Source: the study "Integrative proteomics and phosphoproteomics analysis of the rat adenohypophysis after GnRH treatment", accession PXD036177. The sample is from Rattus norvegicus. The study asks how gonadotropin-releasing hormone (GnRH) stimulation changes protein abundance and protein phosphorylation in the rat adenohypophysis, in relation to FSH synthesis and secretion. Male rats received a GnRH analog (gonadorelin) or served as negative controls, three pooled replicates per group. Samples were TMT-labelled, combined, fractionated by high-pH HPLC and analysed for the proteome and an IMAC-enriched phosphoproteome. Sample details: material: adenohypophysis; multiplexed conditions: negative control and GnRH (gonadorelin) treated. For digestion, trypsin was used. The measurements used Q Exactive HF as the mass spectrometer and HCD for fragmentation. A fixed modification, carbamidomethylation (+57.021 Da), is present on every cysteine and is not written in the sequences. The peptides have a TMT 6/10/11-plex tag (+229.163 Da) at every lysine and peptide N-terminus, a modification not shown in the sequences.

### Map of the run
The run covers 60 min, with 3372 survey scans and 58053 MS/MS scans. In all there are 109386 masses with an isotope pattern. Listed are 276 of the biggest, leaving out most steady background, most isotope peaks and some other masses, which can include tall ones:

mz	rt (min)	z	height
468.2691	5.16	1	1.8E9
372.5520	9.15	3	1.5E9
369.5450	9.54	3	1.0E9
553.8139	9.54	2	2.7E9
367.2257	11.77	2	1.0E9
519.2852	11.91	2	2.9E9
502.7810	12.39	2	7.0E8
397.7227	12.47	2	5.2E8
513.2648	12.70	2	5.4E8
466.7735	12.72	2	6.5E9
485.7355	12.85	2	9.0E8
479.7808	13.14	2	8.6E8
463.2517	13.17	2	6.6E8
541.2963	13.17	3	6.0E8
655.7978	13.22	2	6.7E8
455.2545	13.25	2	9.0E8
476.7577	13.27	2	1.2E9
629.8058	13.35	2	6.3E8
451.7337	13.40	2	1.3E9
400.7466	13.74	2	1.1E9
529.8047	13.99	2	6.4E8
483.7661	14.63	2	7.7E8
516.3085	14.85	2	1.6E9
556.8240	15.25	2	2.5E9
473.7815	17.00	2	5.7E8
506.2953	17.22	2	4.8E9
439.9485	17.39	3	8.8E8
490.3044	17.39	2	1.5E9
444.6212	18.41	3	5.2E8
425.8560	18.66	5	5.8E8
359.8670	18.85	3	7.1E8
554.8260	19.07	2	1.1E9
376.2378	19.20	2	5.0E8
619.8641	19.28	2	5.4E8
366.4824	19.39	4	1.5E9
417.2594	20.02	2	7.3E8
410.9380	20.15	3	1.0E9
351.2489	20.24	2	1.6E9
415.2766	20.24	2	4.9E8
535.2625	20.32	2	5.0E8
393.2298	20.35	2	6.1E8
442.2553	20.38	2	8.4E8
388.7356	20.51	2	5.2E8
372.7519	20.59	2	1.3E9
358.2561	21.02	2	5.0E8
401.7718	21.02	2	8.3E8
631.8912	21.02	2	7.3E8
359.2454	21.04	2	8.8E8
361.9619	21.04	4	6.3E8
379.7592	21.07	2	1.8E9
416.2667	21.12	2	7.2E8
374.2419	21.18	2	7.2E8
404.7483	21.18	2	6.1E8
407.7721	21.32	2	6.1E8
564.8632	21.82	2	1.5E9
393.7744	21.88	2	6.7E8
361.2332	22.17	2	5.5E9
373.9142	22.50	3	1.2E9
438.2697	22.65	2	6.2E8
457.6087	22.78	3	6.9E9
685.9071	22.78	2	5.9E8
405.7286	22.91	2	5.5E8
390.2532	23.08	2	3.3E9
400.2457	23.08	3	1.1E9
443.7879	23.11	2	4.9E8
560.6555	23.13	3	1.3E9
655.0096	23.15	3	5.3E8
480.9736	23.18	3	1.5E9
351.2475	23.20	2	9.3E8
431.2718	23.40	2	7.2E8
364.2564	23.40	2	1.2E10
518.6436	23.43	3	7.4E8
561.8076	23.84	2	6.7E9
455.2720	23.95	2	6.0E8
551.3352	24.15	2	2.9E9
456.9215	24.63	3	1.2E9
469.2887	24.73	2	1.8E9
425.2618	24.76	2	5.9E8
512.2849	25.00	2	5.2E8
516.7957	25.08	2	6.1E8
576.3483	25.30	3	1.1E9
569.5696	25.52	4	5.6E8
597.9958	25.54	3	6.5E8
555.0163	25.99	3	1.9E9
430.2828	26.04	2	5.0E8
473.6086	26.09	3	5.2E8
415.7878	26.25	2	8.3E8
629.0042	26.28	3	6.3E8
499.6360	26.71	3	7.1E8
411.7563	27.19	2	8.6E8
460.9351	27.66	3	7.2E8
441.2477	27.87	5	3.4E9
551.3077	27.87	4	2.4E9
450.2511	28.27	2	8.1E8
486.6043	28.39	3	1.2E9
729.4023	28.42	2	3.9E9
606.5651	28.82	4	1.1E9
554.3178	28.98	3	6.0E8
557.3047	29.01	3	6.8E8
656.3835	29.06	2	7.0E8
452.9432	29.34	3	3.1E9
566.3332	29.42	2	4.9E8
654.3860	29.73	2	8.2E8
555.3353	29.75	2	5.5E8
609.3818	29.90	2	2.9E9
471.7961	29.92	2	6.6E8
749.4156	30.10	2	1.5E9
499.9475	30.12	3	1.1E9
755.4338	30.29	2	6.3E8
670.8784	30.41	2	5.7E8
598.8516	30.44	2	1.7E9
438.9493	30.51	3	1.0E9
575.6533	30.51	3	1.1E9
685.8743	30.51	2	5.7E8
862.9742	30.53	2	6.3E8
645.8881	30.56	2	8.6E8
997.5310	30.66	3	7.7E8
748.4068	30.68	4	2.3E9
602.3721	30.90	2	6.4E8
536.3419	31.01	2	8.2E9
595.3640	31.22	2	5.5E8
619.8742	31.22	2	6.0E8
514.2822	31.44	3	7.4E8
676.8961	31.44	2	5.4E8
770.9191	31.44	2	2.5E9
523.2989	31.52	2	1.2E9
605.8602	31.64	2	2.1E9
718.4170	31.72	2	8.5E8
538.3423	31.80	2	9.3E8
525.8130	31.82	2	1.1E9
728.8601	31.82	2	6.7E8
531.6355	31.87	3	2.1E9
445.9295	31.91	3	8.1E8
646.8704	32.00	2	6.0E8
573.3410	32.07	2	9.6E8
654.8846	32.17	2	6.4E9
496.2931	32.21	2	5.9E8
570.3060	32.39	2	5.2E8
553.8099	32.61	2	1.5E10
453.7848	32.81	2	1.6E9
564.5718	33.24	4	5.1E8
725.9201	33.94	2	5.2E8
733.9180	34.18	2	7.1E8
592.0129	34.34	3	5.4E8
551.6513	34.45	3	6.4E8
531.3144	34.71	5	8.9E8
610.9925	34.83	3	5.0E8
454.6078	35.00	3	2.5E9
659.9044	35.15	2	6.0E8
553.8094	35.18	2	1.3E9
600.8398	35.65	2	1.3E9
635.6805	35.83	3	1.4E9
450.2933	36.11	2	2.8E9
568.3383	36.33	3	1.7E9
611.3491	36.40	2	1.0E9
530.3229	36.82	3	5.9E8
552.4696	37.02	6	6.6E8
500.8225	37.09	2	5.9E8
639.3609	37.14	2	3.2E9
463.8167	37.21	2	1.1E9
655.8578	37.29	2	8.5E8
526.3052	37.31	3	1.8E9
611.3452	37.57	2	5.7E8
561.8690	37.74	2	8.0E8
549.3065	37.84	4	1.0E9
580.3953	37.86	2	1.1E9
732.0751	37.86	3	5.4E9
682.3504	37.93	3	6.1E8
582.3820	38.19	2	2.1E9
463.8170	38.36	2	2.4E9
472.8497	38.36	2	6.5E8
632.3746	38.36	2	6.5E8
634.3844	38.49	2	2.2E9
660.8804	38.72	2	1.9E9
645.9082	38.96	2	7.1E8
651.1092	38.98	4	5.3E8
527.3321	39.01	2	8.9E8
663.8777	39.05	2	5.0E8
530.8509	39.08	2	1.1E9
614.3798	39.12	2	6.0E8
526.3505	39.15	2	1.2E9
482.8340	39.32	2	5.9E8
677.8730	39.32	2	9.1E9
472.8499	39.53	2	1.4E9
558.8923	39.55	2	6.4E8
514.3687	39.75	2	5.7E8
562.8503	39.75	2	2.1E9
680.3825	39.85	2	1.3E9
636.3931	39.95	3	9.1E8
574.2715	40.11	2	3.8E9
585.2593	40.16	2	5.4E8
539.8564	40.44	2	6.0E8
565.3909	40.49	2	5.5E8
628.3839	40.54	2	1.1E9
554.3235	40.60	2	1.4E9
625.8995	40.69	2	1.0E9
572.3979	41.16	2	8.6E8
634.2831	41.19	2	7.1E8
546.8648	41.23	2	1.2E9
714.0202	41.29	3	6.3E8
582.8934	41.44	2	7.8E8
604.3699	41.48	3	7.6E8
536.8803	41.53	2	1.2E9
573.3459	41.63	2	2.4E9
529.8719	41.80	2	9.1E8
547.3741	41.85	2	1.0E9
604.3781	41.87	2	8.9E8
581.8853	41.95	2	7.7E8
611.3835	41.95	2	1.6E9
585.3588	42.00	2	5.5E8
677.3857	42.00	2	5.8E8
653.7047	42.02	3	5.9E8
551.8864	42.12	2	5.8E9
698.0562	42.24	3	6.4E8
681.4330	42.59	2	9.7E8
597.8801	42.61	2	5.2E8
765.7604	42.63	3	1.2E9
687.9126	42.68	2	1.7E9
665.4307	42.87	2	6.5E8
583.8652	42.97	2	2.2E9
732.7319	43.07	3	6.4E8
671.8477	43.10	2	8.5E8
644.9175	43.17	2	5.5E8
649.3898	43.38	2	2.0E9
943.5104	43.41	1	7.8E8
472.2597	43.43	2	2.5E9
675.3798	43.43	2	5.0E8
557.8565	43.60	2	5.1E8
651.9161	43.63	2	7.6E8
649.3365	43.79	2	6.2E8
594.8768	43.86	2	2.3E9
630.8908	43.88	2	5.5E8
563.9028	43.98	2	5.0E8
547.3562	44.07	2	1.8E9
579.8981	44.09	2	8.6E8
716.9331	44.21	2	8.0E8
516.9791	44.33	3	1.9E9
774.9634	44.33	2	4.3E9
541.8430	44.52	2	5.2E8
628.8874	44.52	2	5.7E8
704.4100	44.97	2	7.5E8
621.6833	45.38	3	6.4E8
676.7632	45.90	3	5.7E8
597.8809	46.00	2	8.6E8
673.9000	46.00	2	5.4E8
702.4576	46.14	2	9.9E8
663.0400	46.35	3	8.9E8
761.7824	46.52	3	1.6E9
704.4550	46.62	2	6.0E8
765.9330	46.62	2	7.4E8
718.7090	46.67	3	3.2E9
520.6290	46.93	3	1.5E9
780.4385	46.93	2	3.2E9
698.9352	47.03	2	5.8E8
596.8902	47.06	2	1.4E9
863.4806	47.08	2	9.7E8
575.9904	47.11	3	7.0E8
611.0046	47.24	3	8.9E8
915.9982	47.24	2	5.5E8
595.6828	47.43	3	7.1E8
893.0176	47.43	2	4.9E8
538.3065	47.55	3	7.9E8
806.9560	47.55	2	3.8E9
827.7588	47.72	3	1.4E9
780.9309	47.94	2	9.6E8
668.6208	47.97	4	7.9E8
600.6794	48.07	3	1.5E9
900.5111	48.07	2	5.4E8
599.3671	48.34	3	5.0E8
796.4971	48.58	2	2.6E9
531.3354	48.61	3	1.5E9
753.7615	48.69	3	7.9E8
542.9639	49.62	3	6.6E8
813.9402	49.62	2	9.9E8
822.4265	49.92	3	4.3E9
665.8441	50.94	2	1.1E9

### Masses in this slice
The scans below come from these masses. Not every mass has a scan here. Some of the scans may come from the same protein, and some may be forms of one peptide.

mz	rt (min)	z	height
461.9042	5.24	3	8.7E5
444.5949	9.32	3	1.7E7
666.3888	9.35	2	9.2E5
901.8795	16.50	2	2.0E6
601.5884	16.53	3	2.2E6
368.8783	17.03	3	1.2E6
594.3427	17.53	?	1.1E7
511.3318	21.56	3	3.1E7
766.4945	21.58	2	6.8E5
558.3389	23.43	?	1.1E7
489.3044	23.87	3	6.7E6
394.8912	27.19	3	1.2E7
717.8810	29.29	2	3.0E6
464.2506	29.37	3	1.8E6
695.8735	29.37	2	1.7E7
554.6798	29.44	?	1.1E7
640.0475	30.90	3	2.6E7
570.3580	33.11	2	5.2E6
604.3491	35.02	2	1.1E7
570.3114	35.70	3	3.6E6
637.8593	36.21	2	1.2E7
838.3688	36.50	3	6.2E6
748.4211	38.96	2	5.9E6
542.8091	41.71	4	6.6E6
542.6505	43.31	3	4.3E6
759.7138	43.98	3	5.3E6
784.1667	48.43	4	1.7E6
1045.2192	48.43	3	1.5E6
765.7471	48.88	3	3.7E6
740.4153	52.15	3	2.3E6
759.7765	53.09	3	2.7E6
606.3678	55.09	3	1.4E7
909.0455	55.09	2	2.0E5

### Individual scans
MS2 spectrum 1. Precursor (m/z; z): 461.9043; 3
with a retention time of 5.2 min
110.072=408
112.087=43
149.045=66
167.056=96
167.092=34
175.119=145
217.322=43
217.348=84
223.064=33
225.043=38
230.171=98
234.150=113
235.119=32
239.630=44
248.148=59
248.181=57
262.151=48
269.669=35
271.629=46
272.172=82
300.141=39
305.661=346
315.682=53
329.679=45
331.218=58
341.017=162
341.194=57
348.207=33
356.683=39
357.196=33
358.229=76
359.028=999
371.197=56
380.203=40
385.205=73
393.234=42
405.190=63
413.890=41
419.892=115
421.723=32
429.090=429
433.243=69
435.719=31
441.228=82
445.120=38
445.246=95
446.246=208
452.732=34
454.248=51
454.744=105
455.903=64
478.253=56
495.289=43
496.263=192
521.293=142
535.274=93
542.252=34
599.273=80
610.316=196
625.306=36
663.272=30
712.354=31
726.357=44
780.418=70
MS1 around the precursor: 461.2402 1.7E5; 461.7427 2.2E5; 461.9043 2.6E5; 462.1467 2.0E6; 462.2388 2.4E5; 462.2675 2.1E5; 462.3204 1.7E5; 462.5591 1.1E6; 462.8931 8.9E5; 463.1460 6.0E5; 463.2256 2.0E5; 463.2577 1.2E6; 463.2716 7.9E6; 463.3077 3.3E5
Peak identities:
110.072: Imm-H
112.087: Imm-R-NH3
175.119: y1
230.171: tag ion
239.630: y4-H2O++
262.151: y2
329.679: b3++
371.197: b4-H2O++
380.203: b4++
393.234: b1
435.719: b5-H2O++
455.903: parent-H2O+++
478.253: y4-H2O
496.263: y4
521.293: b2
625.306: y5
726.357: y6
Call: YQHTEPHSR [0.99]

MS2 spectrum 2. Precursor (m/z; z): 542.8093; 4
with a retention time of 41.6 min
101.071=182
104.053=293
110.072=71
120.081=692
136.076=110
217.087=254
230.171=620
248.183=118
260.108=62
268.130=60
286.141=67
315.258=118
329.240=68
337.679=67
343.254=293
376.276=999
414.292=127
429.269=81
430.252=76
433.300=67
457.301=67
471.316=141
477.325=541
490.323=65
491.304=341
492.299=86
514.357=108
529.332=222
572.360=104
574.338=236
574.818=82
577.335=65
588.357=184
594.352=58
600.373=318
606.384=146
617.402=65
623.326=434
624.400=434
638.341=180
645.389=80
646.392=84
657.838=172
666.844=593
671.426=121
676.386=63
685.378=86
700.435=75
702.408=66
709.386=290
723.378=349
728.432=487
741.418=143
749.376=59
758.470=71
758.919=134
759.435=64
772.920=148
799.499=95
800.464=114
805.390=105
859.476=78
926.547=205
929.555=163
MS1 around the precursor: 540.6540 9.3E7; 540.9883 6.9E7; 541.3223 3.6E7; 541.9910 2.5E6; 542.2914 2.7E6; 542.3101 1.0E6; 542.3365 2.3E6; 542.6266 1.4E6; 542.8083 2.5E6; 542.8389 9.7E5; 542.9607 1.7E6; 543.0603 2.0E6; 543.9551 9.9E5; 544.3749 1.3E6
Peak identities:
120.081: Imm-F
230.171: tag ion
329.240: b1
376.276: y1
477.325: y2
606.384: y3-H2O
623.326: b9++
624.400: y3
657.838: b10-H2O++
666.844: b10++
723.378: b11++
772.920: b12++
Call: VFEGN[Deamidated]RPTNSIVFTK [0.50]; VFEGNRPTN[Deamidated]SIVFTK [0.45]

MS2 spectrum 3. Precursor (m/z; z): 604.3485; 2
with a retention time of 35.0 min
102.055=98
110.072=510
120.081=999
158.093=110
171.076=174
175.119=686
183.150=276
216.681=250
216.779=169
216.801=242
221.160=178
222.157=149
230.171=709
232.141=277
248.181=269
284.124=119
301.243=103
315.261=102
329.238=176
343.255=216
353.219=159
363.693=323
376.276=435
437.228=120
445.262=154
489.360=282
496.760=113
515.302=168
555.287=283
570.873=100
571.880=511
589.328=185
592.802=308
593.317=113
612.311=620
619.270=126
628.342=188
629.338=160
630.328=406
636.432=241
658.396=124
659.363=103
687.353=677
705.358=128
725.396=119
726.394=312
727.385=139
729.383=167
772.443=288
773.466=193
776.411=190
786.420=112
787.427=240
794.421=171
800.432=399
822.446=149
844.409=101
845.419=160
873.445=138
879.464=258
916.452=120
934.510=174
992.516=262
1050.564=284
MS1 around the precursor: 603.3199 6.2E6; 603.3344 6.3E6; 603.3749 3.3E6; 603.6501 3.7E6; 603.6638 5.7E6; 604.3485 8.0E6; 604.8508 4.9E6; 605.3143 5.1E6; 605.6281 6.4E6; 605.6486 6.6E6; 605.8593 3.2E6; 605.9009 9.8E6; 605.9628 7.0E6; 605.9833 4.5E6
Peak identities:
102.055: Imm-E
120.081: Imm-F
158.093: y1-NH3
175.119: y1
230.171: tag ion
301.243: a1
329.238: b1
658.396: b4
879.464: y7
934.510: b6
Call: VVTEEFVR [0.99]

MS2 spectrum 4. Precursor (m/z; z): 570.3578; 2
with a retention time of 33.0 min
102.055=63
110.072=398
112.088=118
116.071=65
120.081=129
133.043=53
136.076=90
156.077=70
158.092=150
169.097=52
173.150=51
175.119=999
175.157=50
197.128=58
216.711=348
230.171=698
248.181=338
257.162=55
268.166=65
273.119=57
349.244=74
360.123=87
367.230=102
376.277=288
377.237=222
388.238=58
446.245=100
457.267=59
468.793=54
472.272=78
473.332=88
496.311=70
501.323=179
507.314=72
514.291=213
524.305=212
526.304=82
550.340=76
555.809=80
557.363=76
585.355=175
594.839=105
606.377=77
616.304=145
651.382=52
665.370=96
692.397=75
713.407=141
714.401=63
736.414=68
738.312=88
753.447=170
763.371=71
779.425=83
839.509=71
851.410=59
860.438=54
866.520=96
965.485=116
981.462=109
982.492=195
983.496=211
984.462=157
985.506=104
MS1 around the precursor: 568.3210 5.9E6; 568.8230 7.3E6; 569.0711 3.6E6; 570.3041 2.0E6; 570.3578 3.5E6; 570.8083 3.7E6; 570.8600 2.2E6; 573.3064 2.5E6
Peak identities:
112.088: Imm-R-NH3
158.092: y1-NH3
175.119: y1
230.171: tag ion
257.162: y2-NH3
472.272: b3
557.363: a4
585.355: b4
736.414: b6-NH3
753.447: b6
839.509: y8
866.520: b7
Call: AGNIPALVR [0.99]

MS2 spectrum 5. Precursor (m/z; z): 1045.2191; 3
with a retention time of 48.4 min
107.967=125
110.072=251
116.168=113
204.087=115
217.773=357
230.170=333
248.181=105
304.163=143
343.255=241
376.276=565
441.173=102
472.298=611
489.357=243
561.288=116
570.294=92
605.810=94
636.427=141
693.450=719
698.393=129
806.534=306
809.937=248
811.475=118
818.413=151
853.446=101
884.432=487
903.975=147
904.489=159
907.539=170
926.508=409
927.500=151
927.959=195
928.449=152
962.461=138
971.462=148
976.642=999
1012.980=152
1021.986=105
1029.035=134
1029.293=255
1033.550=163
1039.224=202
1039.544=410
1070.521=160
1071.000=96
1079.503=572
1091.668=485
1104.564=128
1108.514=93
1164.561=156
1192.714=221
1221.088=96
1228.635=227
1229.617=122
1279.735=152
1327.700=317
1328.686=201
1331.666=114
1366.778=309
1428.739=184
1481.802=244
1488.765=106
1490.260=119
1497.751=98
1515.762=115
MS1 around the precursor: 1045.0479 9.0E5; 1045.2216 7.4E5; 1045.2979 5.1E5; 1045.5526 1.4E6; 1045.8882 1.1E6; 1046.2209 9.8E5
Peak identities:
110.072: Imm-H
230.170: tag ion
343.255: b1
376.276: y1
441.173: int. TSHD
472.298: b2
489.357: y2
636.427: y3
693.450: y4
698.393: b4
806.534: y5
809.937: y13++
811.475: b5
853.446: y14++
884.432: b15++
903.975: y15++
926.508: b6
927.959: b16++
962.461: b17-H2O++
971.462: b17++
976.642: y7
1012.980: b18-H2O++
1021.986: b18++
1039.224: parent-H2O+++
1039.544: parent-NH3+++
1071.000: b19-NH3++
1079.503: b19++
1091.668: y8
1104.564: y20++
1164.561: b21++
1192.714: y9
1221.088: b22++
1228.635: b10
1279.735: y10
1327.700: b11
1331.666: y24++
1366.778: y11
1428.739: b12
1481.802: y12
1497.751: b13-H2O
1515.762: b13
Call: IEPELDGSSAVTSHDSSTN[Deamidated]GLIGFIK [0.99]

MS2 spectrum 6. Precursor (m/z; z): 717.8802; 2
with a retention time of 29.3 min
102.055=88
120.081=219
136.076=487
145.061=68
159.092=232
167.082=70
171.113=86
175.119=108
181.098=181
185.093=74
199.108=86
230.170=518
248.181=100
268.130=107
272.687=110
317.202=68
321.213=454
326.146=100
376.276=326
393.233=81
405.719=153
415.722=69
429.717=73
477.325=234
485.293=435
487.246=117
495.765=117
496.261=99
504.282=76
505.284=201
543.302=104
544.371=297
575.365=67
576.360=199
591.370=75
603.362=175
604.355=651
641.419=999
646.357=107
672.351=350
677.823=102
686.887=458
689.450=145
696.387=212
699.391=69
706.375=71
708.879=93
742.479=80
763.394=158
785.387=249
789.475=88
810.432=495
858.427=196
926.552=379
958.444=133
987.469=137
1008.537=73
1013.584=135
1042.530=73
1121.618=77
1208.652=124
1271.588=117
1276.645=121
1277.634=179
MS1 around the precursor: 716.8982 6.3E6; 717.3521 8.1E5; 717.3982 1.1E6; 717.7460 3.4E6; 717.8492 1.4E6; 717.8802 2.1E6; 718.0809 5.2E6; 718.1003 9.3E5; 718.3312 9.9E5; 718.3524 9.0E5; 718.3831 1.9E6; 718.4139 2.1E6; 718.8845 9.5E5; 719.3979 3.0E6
Peak identities:
102.055: Imm-E
120.081: Imm-F
136.076: Imm-Y
230.170: tag ion
376.276: y1
393.233: b1
477.325: y2
708.879: parent-H2O++
958.444: b6
1042.530: y7
Call: YSFSEDTK [0.90]

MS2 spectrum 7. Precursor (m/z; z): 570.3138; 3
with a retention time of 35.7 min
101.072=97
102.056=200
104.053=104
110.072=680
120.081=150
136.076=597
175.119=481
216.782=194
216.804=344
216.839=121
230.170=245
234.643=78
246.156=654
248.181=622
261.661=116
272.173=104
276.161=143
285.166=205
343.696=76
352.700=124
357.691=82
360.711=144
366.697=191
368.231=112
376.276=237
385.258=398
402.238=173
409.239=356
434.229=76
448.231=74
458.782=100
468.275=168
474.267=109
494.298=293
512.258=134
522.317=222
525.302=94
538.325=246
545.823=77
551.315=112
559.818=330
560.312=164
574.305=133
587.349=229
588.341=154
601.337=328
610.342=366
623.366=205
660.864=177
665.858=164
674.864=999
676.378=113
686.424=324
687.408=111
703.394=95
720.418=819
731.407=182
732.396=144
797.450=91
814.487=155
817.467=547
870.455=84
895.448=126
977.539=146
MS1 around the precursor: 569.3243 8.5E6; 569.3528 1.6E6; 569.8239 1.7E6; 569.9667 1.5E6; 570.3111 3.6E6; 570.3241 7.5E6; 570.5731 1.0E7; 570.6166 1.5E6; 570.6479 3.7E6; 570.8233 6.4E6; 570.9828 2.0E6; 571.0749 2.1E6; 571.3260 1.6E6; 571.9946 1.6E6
Peak identities:
101.072: Imm-Q
110.072: Imm-H
136.076: Imm-Y
175.119: y1
230.170: tag ion
234.643: b2++
246.156: y2
276.161: b3-H2O++
285.166: b3++
357.691: b4-H2O++
366.697: b4++
448.231: b5++
468.275: b2
474.267: y4
512.258: b6++
551.315: b3-H2O
587.349: y5
674.864: b9++
686.424: y6
732.396: b4
797.450: y7-NH3
814.487: y7
895.448: b5
977.539: y8
Call: THTYYQVLIDAR [0.99]

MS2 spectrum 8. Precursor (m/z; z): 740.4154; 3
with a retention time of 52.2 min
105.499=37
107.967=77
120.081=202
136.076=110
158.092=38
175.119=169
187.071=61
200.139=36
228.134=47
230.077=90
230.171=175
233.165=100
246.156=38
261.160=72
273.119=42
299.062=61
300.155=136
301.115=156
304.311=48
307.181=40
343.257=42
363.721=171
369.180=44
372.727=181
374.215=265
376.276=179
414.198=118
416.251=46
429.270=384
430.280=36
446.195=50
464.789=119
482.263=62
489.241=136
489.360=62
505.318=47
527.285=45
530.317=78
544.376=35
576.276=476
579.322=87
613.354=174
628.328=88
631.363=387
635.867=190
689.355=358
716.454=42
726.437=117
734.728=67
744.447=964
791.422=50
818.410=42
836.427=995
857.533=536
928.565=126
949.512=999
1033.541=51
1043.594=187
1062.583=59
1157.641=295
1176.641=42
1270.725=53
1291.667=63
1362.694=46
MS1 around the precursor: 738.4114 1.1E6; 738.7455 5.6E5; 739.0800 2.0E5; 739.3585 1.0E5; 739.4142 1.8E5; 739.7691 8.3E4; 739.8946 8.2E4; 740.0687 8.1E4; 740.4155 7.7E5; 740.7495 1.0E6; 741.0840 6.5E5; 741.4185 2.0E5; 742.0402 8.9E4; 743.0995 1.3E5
Peak identities:
120.081: Imm-F
158.092: y1-NH3
175.119: y1
187.071: int. AD
200.139: int. NI-CO
228.134: int. NI
230.077: int. DN
230.171: tag ion
233.165: int. IF-CO
246.156: y2
261.160: int. IF
300.155: int. IAD
301.115: int. ADN
374.215: y3
414.198: int. IADN
429.270: b2
489.241: y4
530.317: b3
576.276: y5
613.354: b4-H2O
631.363: b4
689.355: y6
716.454: a5
726.437: b5-H2O
734.728: parent-NH3+++
744.447: b5
818.410: y7-H2O
836.427: y7
857.533: b6
928.565: b7
949.512: y8
1043.594: b8
1062.583: y9
1157.641: b9
1176.641: y10
1270.725: b10
1291.667: y11
1362.694: y12
Call: QATTIIADNIIFLSDQAR [0.99]

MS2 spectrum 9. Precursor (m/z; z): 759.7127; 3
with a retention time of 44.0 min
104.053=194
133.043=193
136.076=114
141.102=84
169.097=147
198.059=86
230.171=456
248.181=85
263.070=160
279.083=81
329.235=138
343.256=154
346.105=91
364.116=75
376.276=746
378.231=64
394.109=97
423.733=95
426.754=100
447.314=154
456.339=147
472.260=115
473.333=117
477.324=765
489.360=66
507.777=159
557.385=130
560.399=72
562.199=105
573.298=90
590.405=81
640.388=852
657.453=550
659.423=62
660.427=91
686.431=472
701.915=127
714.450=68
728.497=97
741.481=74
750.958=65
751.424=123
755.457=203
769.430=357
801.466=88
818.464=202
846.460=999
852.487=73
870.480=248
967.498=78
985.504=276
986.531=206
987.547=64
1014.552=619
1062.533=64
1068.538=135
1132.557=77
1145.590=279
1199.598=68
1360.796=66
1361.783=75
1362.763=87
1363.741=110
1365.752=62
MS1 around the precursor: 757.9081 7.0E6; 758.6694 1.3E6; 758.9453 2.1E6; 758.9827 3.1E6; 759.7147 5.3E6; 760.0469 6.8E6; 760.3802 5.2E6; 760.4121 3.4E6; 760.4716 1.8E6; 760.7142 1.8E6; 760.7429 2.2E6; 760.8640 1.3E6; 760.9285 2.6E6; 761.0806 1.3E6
Peak identities:
104.053: Imm-M
133.043: Imm-C(cam)
136.076: Imm-Y
141.102: int. PA-CO
169.097: int. PA
230.171: tag ion
263.070: int. M[Oxidation]D
279.083: int. MM[Oxidation]
343.256: b1
346.105: int. M[Oxidation]DT-H2O
364.116: int. M[Oxidation]DT
376.276: y1
394.109: int. MM[Oxidation]D
456.339: b2
477.324: y2
557.385: b3
562.199: int. PAMM[Oxidation]D
640.388: y3
686.431: b4
751.424: y4-H2O
769.430: y4
818.464: a5
846.460: b5
870.480: y5
967.498: y6-H2O
985.504: y6
1014.552: b7
1068.538: y7-CH4SO
1145.590: b8
Call: LLTECPAMM[Oxidation]DTEYTK [0.99]

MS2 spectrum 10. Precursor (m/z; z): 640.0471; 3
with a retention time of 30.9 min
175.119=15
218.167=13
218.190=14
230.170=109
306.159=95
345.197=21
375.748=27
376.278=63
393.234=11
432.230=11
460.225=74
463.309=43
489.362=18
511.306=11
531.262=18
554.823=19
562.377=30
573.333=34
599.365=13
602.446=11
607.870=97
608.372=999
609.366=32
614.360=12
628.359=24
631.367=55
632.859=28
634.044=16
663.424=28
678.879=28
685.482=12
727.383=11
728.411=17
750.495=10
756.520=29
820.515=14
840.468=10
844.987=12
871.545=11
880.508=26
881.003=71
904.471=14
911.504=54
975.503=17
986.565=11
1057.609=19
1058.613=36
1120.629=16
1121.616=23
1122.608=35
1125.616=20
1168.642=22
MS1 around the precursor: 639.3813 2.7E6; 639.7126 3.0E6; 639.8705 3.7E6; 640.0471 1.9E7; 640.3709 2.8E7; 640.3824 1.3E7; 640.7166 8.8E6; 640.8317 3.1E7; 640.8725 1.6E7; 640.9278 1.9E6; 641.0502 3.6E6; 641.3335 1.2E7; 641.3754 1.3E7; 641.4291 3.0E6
Peak identities:
230.170: tag ion
375.748: b2++
376.278: y1
393.234: b1
463.309: y2
511.306: b5++
554.823: b6++
562.377: y3
628.359: b7++
634.044: parent-H2O+++
663.424: y4
678.879: b8++
728.411: b9++
750.495: b2
880.508: y6-NH3
1168.642: y9
Call: YKPSSSFTVSK [0.99]
Looks chimeric with: DDAM[Oxidation]LLK (2+), giving b2 460.225, y2 489.362, b3 531.262, y3 602.446, y5 820.515, b6 904.471

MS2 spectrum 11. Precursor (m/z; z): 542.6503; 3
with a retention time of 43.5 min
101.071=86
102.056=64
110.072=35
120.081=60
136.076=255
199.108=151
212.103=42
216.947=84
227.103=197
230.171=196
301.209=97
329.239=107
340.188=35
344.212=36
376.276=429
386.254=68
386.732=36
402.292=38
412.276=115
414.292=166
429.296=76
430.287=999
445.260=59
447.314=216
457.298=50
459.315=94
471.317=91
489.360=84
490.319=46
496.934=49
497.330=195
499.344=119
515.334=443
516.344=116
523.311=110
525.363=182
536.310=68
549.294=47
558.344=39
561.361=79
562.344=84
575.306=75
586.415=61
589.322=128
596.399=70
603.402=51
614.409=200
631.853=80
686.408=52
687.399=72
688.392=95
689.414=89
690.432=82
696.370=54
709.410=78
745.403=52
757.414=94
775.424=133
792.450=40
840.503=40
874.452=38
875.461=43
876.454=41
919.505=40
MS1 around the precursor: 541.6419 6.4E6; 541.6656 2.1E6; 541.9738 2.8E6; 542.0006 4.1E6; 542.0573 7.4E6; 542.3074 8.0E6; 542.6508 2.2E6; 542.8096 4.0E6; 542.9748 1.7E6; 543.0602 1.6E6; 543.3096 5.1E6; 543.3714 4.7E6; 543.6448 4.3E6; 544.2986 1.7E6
Peak identities:
101.071: Imm-Q
102.056: Imm-E
120.081: Imm-F
230.171: tag ion
376.276: y1
459.315: y2-CH4SO
490.319: b2
523.311: y2
561.361: b3
689.414: b4
919.505: b6
Call: FLAQTEALM[Oxidation]K [0.70]

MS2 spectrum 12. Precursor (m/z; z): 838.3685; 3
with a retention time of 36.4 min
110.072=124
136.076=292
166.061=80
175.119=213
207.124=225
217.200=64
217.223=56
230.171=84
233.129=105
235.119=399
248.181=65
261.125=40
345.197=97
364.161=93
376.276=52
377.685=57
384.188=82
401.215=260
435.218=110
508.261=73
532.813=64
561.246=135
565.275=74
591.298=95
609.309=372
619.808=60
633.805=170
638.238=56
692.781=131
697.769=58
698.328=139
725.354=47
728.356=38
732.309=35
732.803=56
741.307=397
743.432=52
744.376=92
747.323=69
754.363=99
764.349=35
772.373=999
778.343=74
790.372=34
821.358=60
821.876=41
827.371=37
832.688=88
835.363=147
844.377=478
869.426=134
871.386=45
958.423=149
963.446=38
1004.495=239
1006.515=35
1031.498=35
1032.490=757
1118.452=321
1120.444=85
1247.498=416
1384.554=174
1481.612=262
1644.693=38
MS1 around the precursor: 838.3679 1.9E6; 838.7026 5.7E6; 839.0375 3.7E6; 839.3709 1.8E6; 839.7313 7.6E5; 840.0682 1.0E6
Peak identities:
110.072: Imm-H
136.076: Imm-Y
175.119: y1
207.124: int. PH-CO
230.171: tag ion
233.129: int. YP-CO
235.119: int. PH
261.125: int. YP
345.197: b1
364.161: int. PHE
384.188: y3-NH3
401.215: y3
508.261: b2
561.246: y4
591.298: b3-H2O
609.309: b3
633.805: b8++
638.238: int. PHECN
692.781: y10++
698.328: b9++
732.309: y11-H2O++
741.307: y11++
744.376: a4
747.323: y5
754.363: b4-H2O
772.373: b4
778.343: b10++
832.688: parent-NH3+++
835.363: b11++
844.377: y6
869.426: b5
958.423: y7
1004.495: a6
1032.490: b6
1118.452: y8
1247.498: y9
1384.554: y10
1481.612: y11
Call: DYTYPYPHECNPWCPER [0.99]

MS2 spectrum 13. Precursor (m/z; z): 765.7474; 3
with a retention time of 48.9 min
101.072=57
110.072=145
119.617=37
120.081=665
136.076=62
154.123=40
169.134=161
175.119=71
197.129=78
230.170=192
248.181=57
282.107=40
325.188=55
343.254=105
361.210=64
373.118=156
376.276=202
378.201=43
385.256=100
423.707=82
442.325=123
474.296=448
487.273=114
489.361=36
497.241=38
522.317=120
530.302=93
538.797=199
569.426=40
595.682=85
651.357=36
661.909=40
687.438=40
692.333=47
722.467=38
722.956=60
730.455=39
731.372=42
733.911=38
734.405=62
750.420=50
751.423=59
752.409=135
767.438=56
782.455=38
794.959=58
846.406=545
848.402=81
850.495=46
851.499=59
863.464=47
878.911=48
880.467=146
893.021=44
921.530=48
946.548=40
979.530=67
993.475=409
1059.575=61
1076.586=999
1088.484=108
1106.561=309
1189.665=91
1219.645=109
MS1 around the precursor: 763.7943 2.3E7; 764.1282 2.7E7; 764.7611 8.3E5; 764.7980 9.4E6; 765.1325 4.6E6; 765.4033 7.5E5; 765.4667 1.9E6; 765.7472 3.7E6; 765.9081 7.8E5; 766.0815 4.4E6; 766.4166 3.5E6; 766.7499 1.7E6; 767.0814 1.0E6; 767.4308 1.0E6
Peak identities:
101.072: Imm-Q
110.072: Imm-H
120.081: Imm-F
169.134: int. PV-CO
175.119: y1
197.129: int. PV
230.170: tag ion
325.188: int. PVQ
361.210: b1
373.118: int. PCD
385.256: y3
474.296: b2
522.317: y4
538.797: y9++
651.357: y5
692.333: int. PVQTQ[Deamidated]H
731.372: b4
752.409: y6
846.406: b5
880.467: y7
979.530: y8
993.475: b6
1076.586: y9
1106.561: b7
1189.665: y10
1219.645: b8
Call: MIPCDFLIPVQTQ[Deamidated]HPIR [0.85]; MIPCDFLIPVQ[Deamidated]TQHPIR [0.10]

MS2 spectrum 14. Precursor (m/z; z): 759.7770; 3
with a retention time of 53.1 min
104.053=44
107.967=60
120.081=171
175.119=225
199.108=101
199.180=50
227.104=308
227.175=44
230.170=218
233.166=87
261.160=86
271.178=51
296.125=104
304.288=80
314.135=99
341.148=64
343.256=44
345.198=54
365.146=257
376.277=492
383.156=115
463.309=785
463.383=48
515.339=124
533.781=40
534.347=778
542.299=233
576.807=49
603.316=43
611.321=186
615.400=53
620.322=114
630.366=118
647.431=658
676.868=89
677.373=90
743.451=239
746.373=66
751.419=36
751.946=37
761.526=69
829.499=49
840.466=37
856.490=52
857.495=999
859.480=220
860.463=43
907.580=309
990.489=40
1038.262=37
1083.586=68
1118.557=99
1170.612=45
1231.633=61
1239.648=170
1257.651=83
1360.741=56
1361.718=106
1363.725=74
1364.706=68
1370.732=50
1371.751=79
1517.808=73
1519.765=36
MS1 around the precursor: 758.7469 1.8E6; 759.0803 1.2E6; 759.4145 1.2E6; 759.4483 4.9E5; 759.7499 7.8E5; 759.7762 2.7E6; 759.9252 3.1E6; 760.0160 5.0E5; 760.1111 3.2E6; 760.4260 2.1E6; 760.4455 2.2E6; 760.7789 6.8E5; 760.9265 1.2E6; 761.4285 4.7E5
Peak identities:
120.081: Imm-F
199.108: int. PE-CO
199.180: int. II-CO
227.104: int. PE
227.175: int. II
230.170: tag ion
233.166: int. LF-CO
261.160: int. LF
296.125: int. PES-H2O
314.135: int. PES
341.148: int. NPE
376.277: y1
463.309: y2
515.339: b3
534.347: y3
630.366: b4
647.431: y4
743.451: b5
829.499: a6
840.466: b6-NH3
857.495: b6
907.580: y6
1083.586: b8
1170.612: b9
1239.648: b10-H2O
1257.651: b10
1370.732: b11
1517.808: b12
Call: TLAN[Deamidated]LNPESSLFIIASK [0.99]

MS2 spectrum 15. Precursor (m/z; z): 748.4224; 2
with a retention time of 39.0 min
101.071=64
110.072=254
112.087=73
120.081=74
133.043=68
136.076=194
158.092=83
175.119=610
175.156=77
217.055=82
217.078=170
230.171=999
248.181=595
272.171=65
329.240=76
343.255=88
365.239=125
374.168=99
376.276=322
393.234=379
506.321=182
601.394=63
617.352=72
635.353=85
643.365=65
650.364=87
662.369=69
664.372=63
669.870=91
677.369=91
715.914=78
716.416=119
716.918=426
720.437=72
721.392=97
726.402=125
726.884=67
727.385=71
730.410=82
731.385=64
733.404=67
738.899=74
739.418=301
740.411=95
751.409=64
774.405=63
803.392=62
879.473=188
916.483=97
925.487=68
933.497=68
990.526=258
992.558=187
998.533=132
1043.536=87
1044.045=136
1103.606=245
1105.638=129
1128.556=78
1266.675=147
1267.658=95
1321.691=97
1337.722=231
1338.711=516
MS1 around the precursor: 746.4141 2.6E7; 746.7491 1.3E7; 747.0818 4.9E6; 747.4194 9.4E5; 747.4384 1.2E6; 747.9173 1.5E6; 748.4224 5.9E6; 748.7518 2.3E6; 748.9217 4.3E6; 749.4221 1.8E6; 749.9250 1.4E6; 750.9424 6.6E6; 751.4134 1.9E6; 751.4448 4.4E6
Peak identities:
101.071: Imm-Q
112.087: Imm-R-NH3
136.076: Imm-Y
158.092: y1-NH3
175.119: y1
230.171: tag ion
365.239: a1
374.168: y3-NH3
393.234: b1
506.321: b2
617.352: y5
650.364: b4
733.404: b5-H2O
739.418: parent-H2O++
751.409: b5
879.473: b6
916.483: y8-NH3
933.497: y8
990.526: y9
992.558: b7
1103.606: y10
1105.638: b8
Call: YLGSTQLLSER [0.99]

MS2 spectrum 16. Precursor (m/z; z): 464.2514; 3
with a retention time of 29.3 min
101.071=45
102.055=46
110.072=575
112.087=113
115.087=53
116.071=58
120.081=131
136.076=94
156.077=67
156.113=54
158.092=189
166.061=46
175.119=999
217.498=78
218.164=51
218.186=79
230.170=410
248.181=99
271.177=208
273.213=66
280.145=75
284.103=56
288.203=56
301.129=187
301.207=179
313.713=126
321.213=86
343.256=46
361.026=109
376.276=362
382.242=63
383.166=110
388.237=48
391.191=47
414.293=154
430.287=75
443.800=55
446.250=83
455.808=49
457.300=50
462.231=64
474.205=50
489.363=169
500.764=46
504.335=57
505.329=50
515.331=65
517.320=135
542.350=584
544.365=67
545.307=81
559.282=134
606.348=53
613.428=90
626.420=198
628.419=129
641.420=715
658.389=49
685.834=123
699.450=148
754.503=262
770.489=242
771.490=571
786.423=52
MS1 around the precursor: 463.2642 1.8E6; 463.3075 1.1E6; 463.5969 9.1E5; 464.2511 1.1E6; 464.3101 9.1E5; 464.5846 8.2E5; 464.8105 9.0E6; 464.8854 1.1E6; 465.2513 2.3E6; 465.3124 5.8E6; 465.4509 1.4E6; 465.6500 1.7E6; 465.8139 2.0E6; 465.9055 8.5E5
Peak identities:
102.055: Imm-E
112.087: Imm-R-NH3
158.092: y1-NH3
175.119: y1
230.170: tag ion
280.145: y5++
343.256: b1
391.191: y3
430.287: b2
462.231: y4
517.320: b3
559.282: y5
Call: LSSLSDPASER [0.99]

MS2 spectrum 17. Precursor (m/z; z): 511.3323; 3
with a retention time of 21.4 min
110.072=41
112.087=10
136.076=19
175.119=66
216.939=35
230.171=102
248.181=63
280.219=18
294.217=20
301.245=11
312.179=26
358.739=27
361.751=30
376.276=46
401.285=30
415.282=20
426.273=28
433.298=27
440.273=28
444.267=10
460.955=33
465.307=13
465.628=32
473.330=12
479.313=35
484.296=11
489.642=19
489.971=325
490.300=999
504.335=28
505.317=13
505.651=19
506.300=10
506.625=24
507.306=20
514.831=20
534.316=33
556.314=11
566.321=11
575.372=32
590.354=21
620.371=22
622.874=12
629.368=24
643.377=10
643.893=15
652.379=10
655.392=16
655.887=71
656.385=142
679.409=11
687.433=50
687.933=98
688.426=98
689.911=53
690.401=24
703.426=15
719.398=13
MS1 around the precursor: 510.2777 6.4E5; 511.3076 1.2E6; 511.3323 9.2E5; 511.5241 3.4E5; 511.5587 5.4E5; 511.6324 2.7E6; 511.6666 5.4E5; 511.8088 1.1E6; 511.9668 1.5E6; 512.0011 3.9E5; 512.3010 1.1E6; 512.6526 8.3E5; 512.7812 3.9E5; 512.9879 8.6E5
Peak identities:
230.171: tag ion
294.217: b1++
358.739: b2++
376.276: y1
415.282: b3++
433.298: y2
479.313: b4++
504.335: y3
505.651: parent-NH3+++
514.831: b5++
575.372: y4
703.426: y5
Call: KELQAAGK [0.90]

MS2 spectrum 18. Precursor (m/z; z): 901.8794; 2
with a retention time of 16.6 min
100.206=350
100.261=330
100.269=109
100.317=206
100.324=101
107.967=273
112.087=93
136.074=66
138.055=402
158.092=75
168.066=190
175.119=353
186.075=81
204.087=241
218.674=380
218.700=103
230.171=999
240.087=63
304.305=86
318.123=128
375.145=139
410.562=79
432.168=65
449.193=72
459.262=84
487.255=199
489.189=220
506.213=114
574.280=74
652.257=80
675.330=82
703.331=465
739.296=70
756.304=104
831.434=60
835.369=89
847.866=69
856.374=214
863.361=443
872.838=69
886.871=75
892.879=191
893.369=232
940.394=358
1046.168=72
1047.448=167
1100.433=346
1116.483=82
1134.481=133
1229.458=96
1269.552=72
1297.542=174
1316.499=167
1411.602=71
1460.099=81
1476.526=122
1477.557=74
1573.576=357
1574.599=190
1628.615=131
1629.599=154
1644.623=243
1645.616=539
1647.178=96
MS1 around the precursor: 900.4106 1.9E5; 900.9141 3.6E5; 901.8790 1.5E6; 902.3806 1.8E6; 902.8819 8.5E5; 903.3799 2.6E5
Peak identities:
112.087: Imm-R-NH3
136.074: Imm-Y
158.092: y1-NH3
175.119: y1
230.171: tag ion
318.123: y2-NH3
375.145: y3-NH3
432.168: y4-NH3
449.193: y4
459.262: a2
487.255: b2
489.189: y5-NH3
506.213: y5
574.280: b3
652.257: y6-NH3
675.330: a4
703.331: b4
739.296: y7-NH3
756.304: y7
835.369: a5
863.361: b5
892.879: parent-H2O++
893.369: parent-NH3++
940.394: y9
1047.448: b7
1100.433: y10
1116.483: b8-H2O
1134.481: b8
1229.458: y11
1269.552: a9
1297.542: b9
1316.499: y12
1411.602: b11
1476.526: y13
1628.615: b13
Call: PCSECPSSYGGGCR [0.99]

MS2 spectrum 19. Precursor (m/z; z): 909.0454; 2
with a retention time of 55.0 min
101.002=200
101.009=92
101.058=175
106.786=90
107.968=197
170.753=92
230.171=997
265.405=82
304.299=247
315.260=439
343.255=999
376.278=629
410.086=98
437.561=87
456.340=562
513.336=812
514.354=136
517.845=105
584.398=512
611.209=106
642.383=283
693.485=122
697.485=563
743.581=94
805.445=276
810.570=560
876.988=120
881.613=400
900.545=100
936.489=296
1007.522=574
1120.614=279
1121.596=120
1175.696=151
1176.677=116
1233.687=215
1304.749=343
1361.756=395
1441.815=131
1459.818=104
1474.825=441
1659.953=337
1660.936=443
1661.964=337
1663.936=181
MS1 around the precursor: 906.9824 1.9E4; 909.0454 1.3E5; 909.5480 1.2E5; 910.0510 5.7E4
Peak identities:
230.171: tag ion
315.260: a1
343.255: b1
376.278: y1
456.340: b2
513.336: y2
584.398: b4
642.383: y3
697.485: b5
805.445: y4
810.570: b6
881.613: b7
900.545: parent-NH3++
936.489: y5
1007.522: y6
1120.614: y7
1175.696: b9
1233.687: y8
1304.749: b10
1361.756: y10
1441.815: b11
1474.825: y11
Call: ILGALIAMYEHK [0.99]

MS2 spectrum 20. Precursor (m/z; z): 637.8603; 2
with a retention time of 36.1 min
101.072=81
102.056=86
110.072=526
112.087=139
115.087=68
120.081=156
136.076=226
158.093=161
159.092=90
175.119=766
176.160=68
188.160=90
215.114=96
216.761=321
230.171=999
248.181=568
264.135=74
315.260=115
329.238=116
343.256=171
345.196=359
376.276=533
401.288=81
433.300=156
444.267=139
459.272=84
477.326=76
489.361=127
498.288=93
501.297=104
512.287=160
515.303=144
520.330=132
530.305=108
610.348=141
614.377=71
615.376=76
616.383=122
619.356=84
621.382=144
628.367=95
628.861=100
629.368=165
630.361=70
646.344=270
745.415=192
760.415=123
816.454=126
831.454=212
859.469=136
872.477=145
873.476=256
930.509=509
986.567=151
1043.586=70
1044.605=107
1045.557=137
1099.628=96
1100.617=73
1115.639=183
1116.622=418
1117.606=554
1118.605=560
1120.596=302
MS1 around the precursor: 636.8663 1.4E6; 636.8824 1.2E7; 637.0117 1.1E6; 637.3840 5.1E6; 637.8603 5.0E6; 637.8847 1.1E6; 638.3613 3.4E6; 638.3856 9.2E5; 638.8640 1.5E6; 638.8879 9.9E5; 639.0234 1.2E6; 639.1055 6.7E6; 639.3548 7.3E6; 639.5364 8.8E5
Peak identities:
112.087: Imm-R-NH3
158.093: y1-NH3
175.119: y1
215.114: y2-NH3
230.171: tag ion
345.196: b1
444.267: b2
459.272: y5
515.303: b3
530.305: y6
628.861: parent-H2O++
629.368: y7
646.344: b4
745.415: b5
760.415: y8
816.454: b6
831.454: y9
873.476: b7
930.509: b8
1043.586: b9
1100.617: b10
Call: DVAMVAGGLGR [0.99]

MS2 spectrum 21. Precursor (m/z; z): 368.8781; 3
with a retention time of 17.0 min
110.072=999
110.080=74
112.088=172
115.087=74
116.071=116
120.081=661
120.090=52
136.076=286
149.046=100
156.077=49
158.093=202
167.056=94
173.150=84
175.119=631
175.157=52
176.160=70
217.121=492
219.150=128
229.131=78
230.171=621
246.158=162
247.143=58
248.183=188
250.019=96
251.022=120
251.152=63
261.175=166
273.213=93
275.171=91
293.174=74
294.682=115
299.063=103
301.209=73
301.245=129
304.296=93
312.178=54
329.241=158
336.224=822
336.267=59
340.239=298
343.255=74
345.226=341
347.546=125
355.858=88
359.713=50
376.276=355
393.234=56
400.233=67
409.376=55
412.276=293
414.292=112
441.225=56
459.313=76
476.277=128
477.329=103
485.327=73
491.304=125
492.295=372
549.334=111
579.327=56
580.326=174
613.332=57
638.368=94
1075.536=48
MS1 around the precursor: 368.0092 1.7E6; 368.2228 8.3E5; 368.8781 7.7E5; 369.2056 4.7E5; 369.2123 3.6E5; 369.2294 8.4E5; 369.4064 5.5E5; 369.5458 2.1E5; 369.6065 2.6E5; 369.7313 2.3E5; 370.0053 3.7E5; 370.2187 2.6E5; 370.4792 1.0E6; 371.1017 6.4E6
Peak identities:
110.072: Imm-H
112.088: Imm-R-NH3
120.081: Imm-F
158.093: y1-NH3
175.119: y1
229.131: y2-NH3
230.171: tag ion
246.158: y2
301.245: a1
329.241: b1
345.226: y3
347.546: parent-CH4SO+++
412.276: b2-CH4SO
476.277: b2
492.295: y4
549.334: b3-CH4SO
613.332: b3
Call: VM[Oxidation]HFVAR [0.90]

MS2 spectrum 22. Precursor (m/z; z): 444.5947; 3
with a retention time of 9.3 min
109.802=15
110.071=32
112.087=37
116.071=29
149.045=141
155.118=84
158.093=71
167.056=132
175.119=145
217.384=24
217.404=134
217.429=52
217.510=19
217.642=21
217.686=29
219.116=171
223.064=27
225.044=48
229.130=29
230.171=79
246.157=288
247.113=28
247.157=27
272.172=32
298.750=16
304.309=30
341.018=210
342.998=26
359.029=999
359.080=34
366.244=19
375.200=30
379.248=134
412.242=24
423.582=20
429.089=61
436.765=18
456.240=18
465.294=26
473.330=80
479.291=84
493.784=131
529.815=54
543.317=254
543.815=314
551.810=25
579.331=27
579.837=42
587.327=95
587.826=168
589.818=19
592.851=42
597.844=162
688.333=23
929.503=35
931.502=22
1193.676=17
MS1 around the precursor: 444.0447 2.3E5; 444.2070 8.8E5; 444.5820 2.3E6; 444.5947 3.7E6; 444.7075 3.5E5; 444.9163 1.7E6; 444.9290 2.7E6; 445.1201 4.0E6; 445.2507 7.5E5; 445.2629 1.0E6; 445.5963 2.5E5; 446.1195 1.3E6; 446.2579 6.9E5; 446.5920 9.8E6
Peak identities:
112.087: Imm-R-NH3
158.093: y1-NH3
175.119: y1
229.130: y2-NH3
230.171: tag ion
246.157: y2
366.244: b3++
375.200: y3
479.291: b5++
543.815: b6++
579.331: b7++
688.333: y6
Call: GKSPEEAR [0.95]

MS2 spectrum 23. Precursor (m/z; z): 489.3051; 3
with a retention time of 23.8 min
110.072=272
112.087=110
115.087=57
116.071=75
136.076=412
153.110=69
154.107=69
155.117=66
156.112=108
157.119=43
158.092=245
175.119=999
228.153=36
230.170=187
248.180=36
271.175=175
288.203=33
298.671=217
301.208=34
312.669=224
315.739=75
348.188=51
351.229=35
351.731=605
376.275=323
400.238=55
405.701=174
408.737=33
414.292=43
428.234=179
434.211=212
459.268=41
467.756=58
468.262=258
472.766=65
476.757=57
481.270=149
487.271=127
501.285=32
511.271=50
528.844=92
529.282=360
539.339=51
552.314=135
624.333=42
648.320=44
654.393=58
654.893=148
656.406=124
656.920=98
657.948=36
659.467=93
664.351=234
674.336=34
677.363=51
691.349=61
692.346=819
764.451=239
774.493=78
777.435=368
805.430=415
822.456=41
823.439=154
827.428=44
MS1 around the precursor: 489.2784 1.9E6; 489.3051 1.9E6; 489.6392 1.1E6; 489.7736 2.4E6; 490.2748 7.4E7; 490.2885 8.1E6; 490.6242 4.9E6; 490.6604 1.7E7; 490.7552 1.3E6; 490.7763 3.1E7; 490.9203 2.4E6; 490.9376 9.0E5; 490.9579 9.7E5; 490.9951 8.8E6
Peak identities:
230.170: tag ion
351.731: b2++
376.275: y1
764.451: y5
Call: KDPGFSK [0.70]

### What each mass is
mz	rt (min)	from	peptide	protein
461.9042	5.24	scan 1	YQHTEPHSR	Crispld2
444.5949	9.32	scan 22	GKSPEEAR	Gpi
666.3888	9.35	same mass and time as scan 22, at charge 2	GKSPEEAR	Gpi
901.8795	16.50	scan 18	PCSECPSSYGGGCR	Crispld2
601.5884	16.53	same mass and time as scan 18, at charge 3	PCSECPSSYGGGCR	Crispld2
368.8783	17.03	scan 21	VM[Oxidation]HFVAR	Mageh1
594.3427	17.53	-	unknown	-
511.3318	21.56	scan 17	KELQAAGK	Gpi
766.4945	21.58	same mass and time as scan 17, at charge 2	KELQAAGK	Gpi
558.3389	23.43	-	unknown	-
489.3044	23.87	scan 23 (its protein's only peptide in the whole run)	KDPGFSK (uncertain)	Osbpl6, if the peptide is right (rests on one peptide)
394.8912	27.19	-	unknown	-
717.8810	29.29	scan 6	YSFSEDTK	RCG57450 (A6JH59)
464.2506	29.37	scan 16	LSSLSDPASER	RCG57450 (A6JH59)
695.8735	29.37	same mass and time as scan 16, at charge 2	LSSLSDPASER	RCG57450 (A6JH59)
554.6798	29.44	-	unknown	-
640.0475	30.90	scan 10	YKPSSSFTVSK	Crispld2
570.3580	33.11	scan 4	AGNIPALVR	Cse1l
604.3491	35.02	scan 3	VVTEEFVR	Mageh1
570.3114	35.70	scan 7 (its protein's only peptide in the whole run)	THTYYQVLIDAR	Poldip2 (rests on one peptide)
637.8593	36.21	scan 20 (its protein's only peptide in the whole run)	DVAMVAGGLGR	Atp6ap1 (rests on one peptide)
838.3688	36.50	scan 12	DYTYPYPHECNPWCPER	Crispld2
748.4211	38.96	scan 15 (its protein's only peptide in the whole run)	YLGSTQLLSER	Apba2 (or a close relative) (rests on one peptide)
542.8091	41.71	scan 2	VFEGN[Deamidated]RPTNSIVFTK (site uncertain)	Gpi
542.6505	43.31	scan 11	FLAQTEALM[Oxidation]K (uncertain)	Gpi, if the peptide is right
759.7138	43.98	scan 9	LLTECPAMM[Oxidation]DTEYTK	Cse1l
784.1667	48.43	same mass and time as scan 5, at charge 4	IEPELDGSSAVTSHDSSTN[Deamidated]GLIGFIK	Gpi
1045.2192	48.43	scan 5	IEPELDGSSAVTSHDSSTN[Deamidated]GLIGFIK	Gpi
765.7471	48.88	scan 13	MIPCDFLIPVQTQ[Deamidated]HPIR (site uncertain)	Gpi
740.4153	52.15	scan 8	QATTIIADNIIFLSDQAR	Ssbp1
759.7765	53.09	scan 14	TLAN[Deamidated]LNPESSLFIIASK	Gpi
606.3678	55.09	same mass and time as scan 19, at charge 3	ILGALIAMYEHK	Gpi
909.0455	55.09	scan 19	ILGALIAMYEHK	Gpi

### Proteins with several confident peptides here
- Scans 1, 10, 12 and 18: 4 peptides of Cysteine-rich secretory protein LCCL domain containing 2 (Crispld2, A0A0G2JUW3). These scans cover residues 115-123, 214-230, 294-307 and 450-460 of its 574 residues.
- Scans 2, 5, 13, 14, 17, 19 and 22: 7 peptides of Glucose-6-phosphate isomerase (Gpi, Q6P6V0). These scans cover residues 195-211, 401-417, 439-454, 467-481, 486-497 and 525-550 of its 558 residues. Scan 11 may belong here too.
- Scans 3 and 21: 2 peptides of Melanoma-associated antigen H1 (Mageh1, Q5PPP4). These scans cover residues 134-141 and 175-181 of its 218 residues.
- Scans 4 and 9: 2 peptides of Exportin-2 (Cse1l, A0ABK0L107). These scans cover residues 698-706 and 849-863 of its 978 residues.
- Scans 6 and 16: 2 peptides of RCG57450 (rCG_57450, A6JH59). These scans cover residues 160-170 and 254-261 of its 684 residues.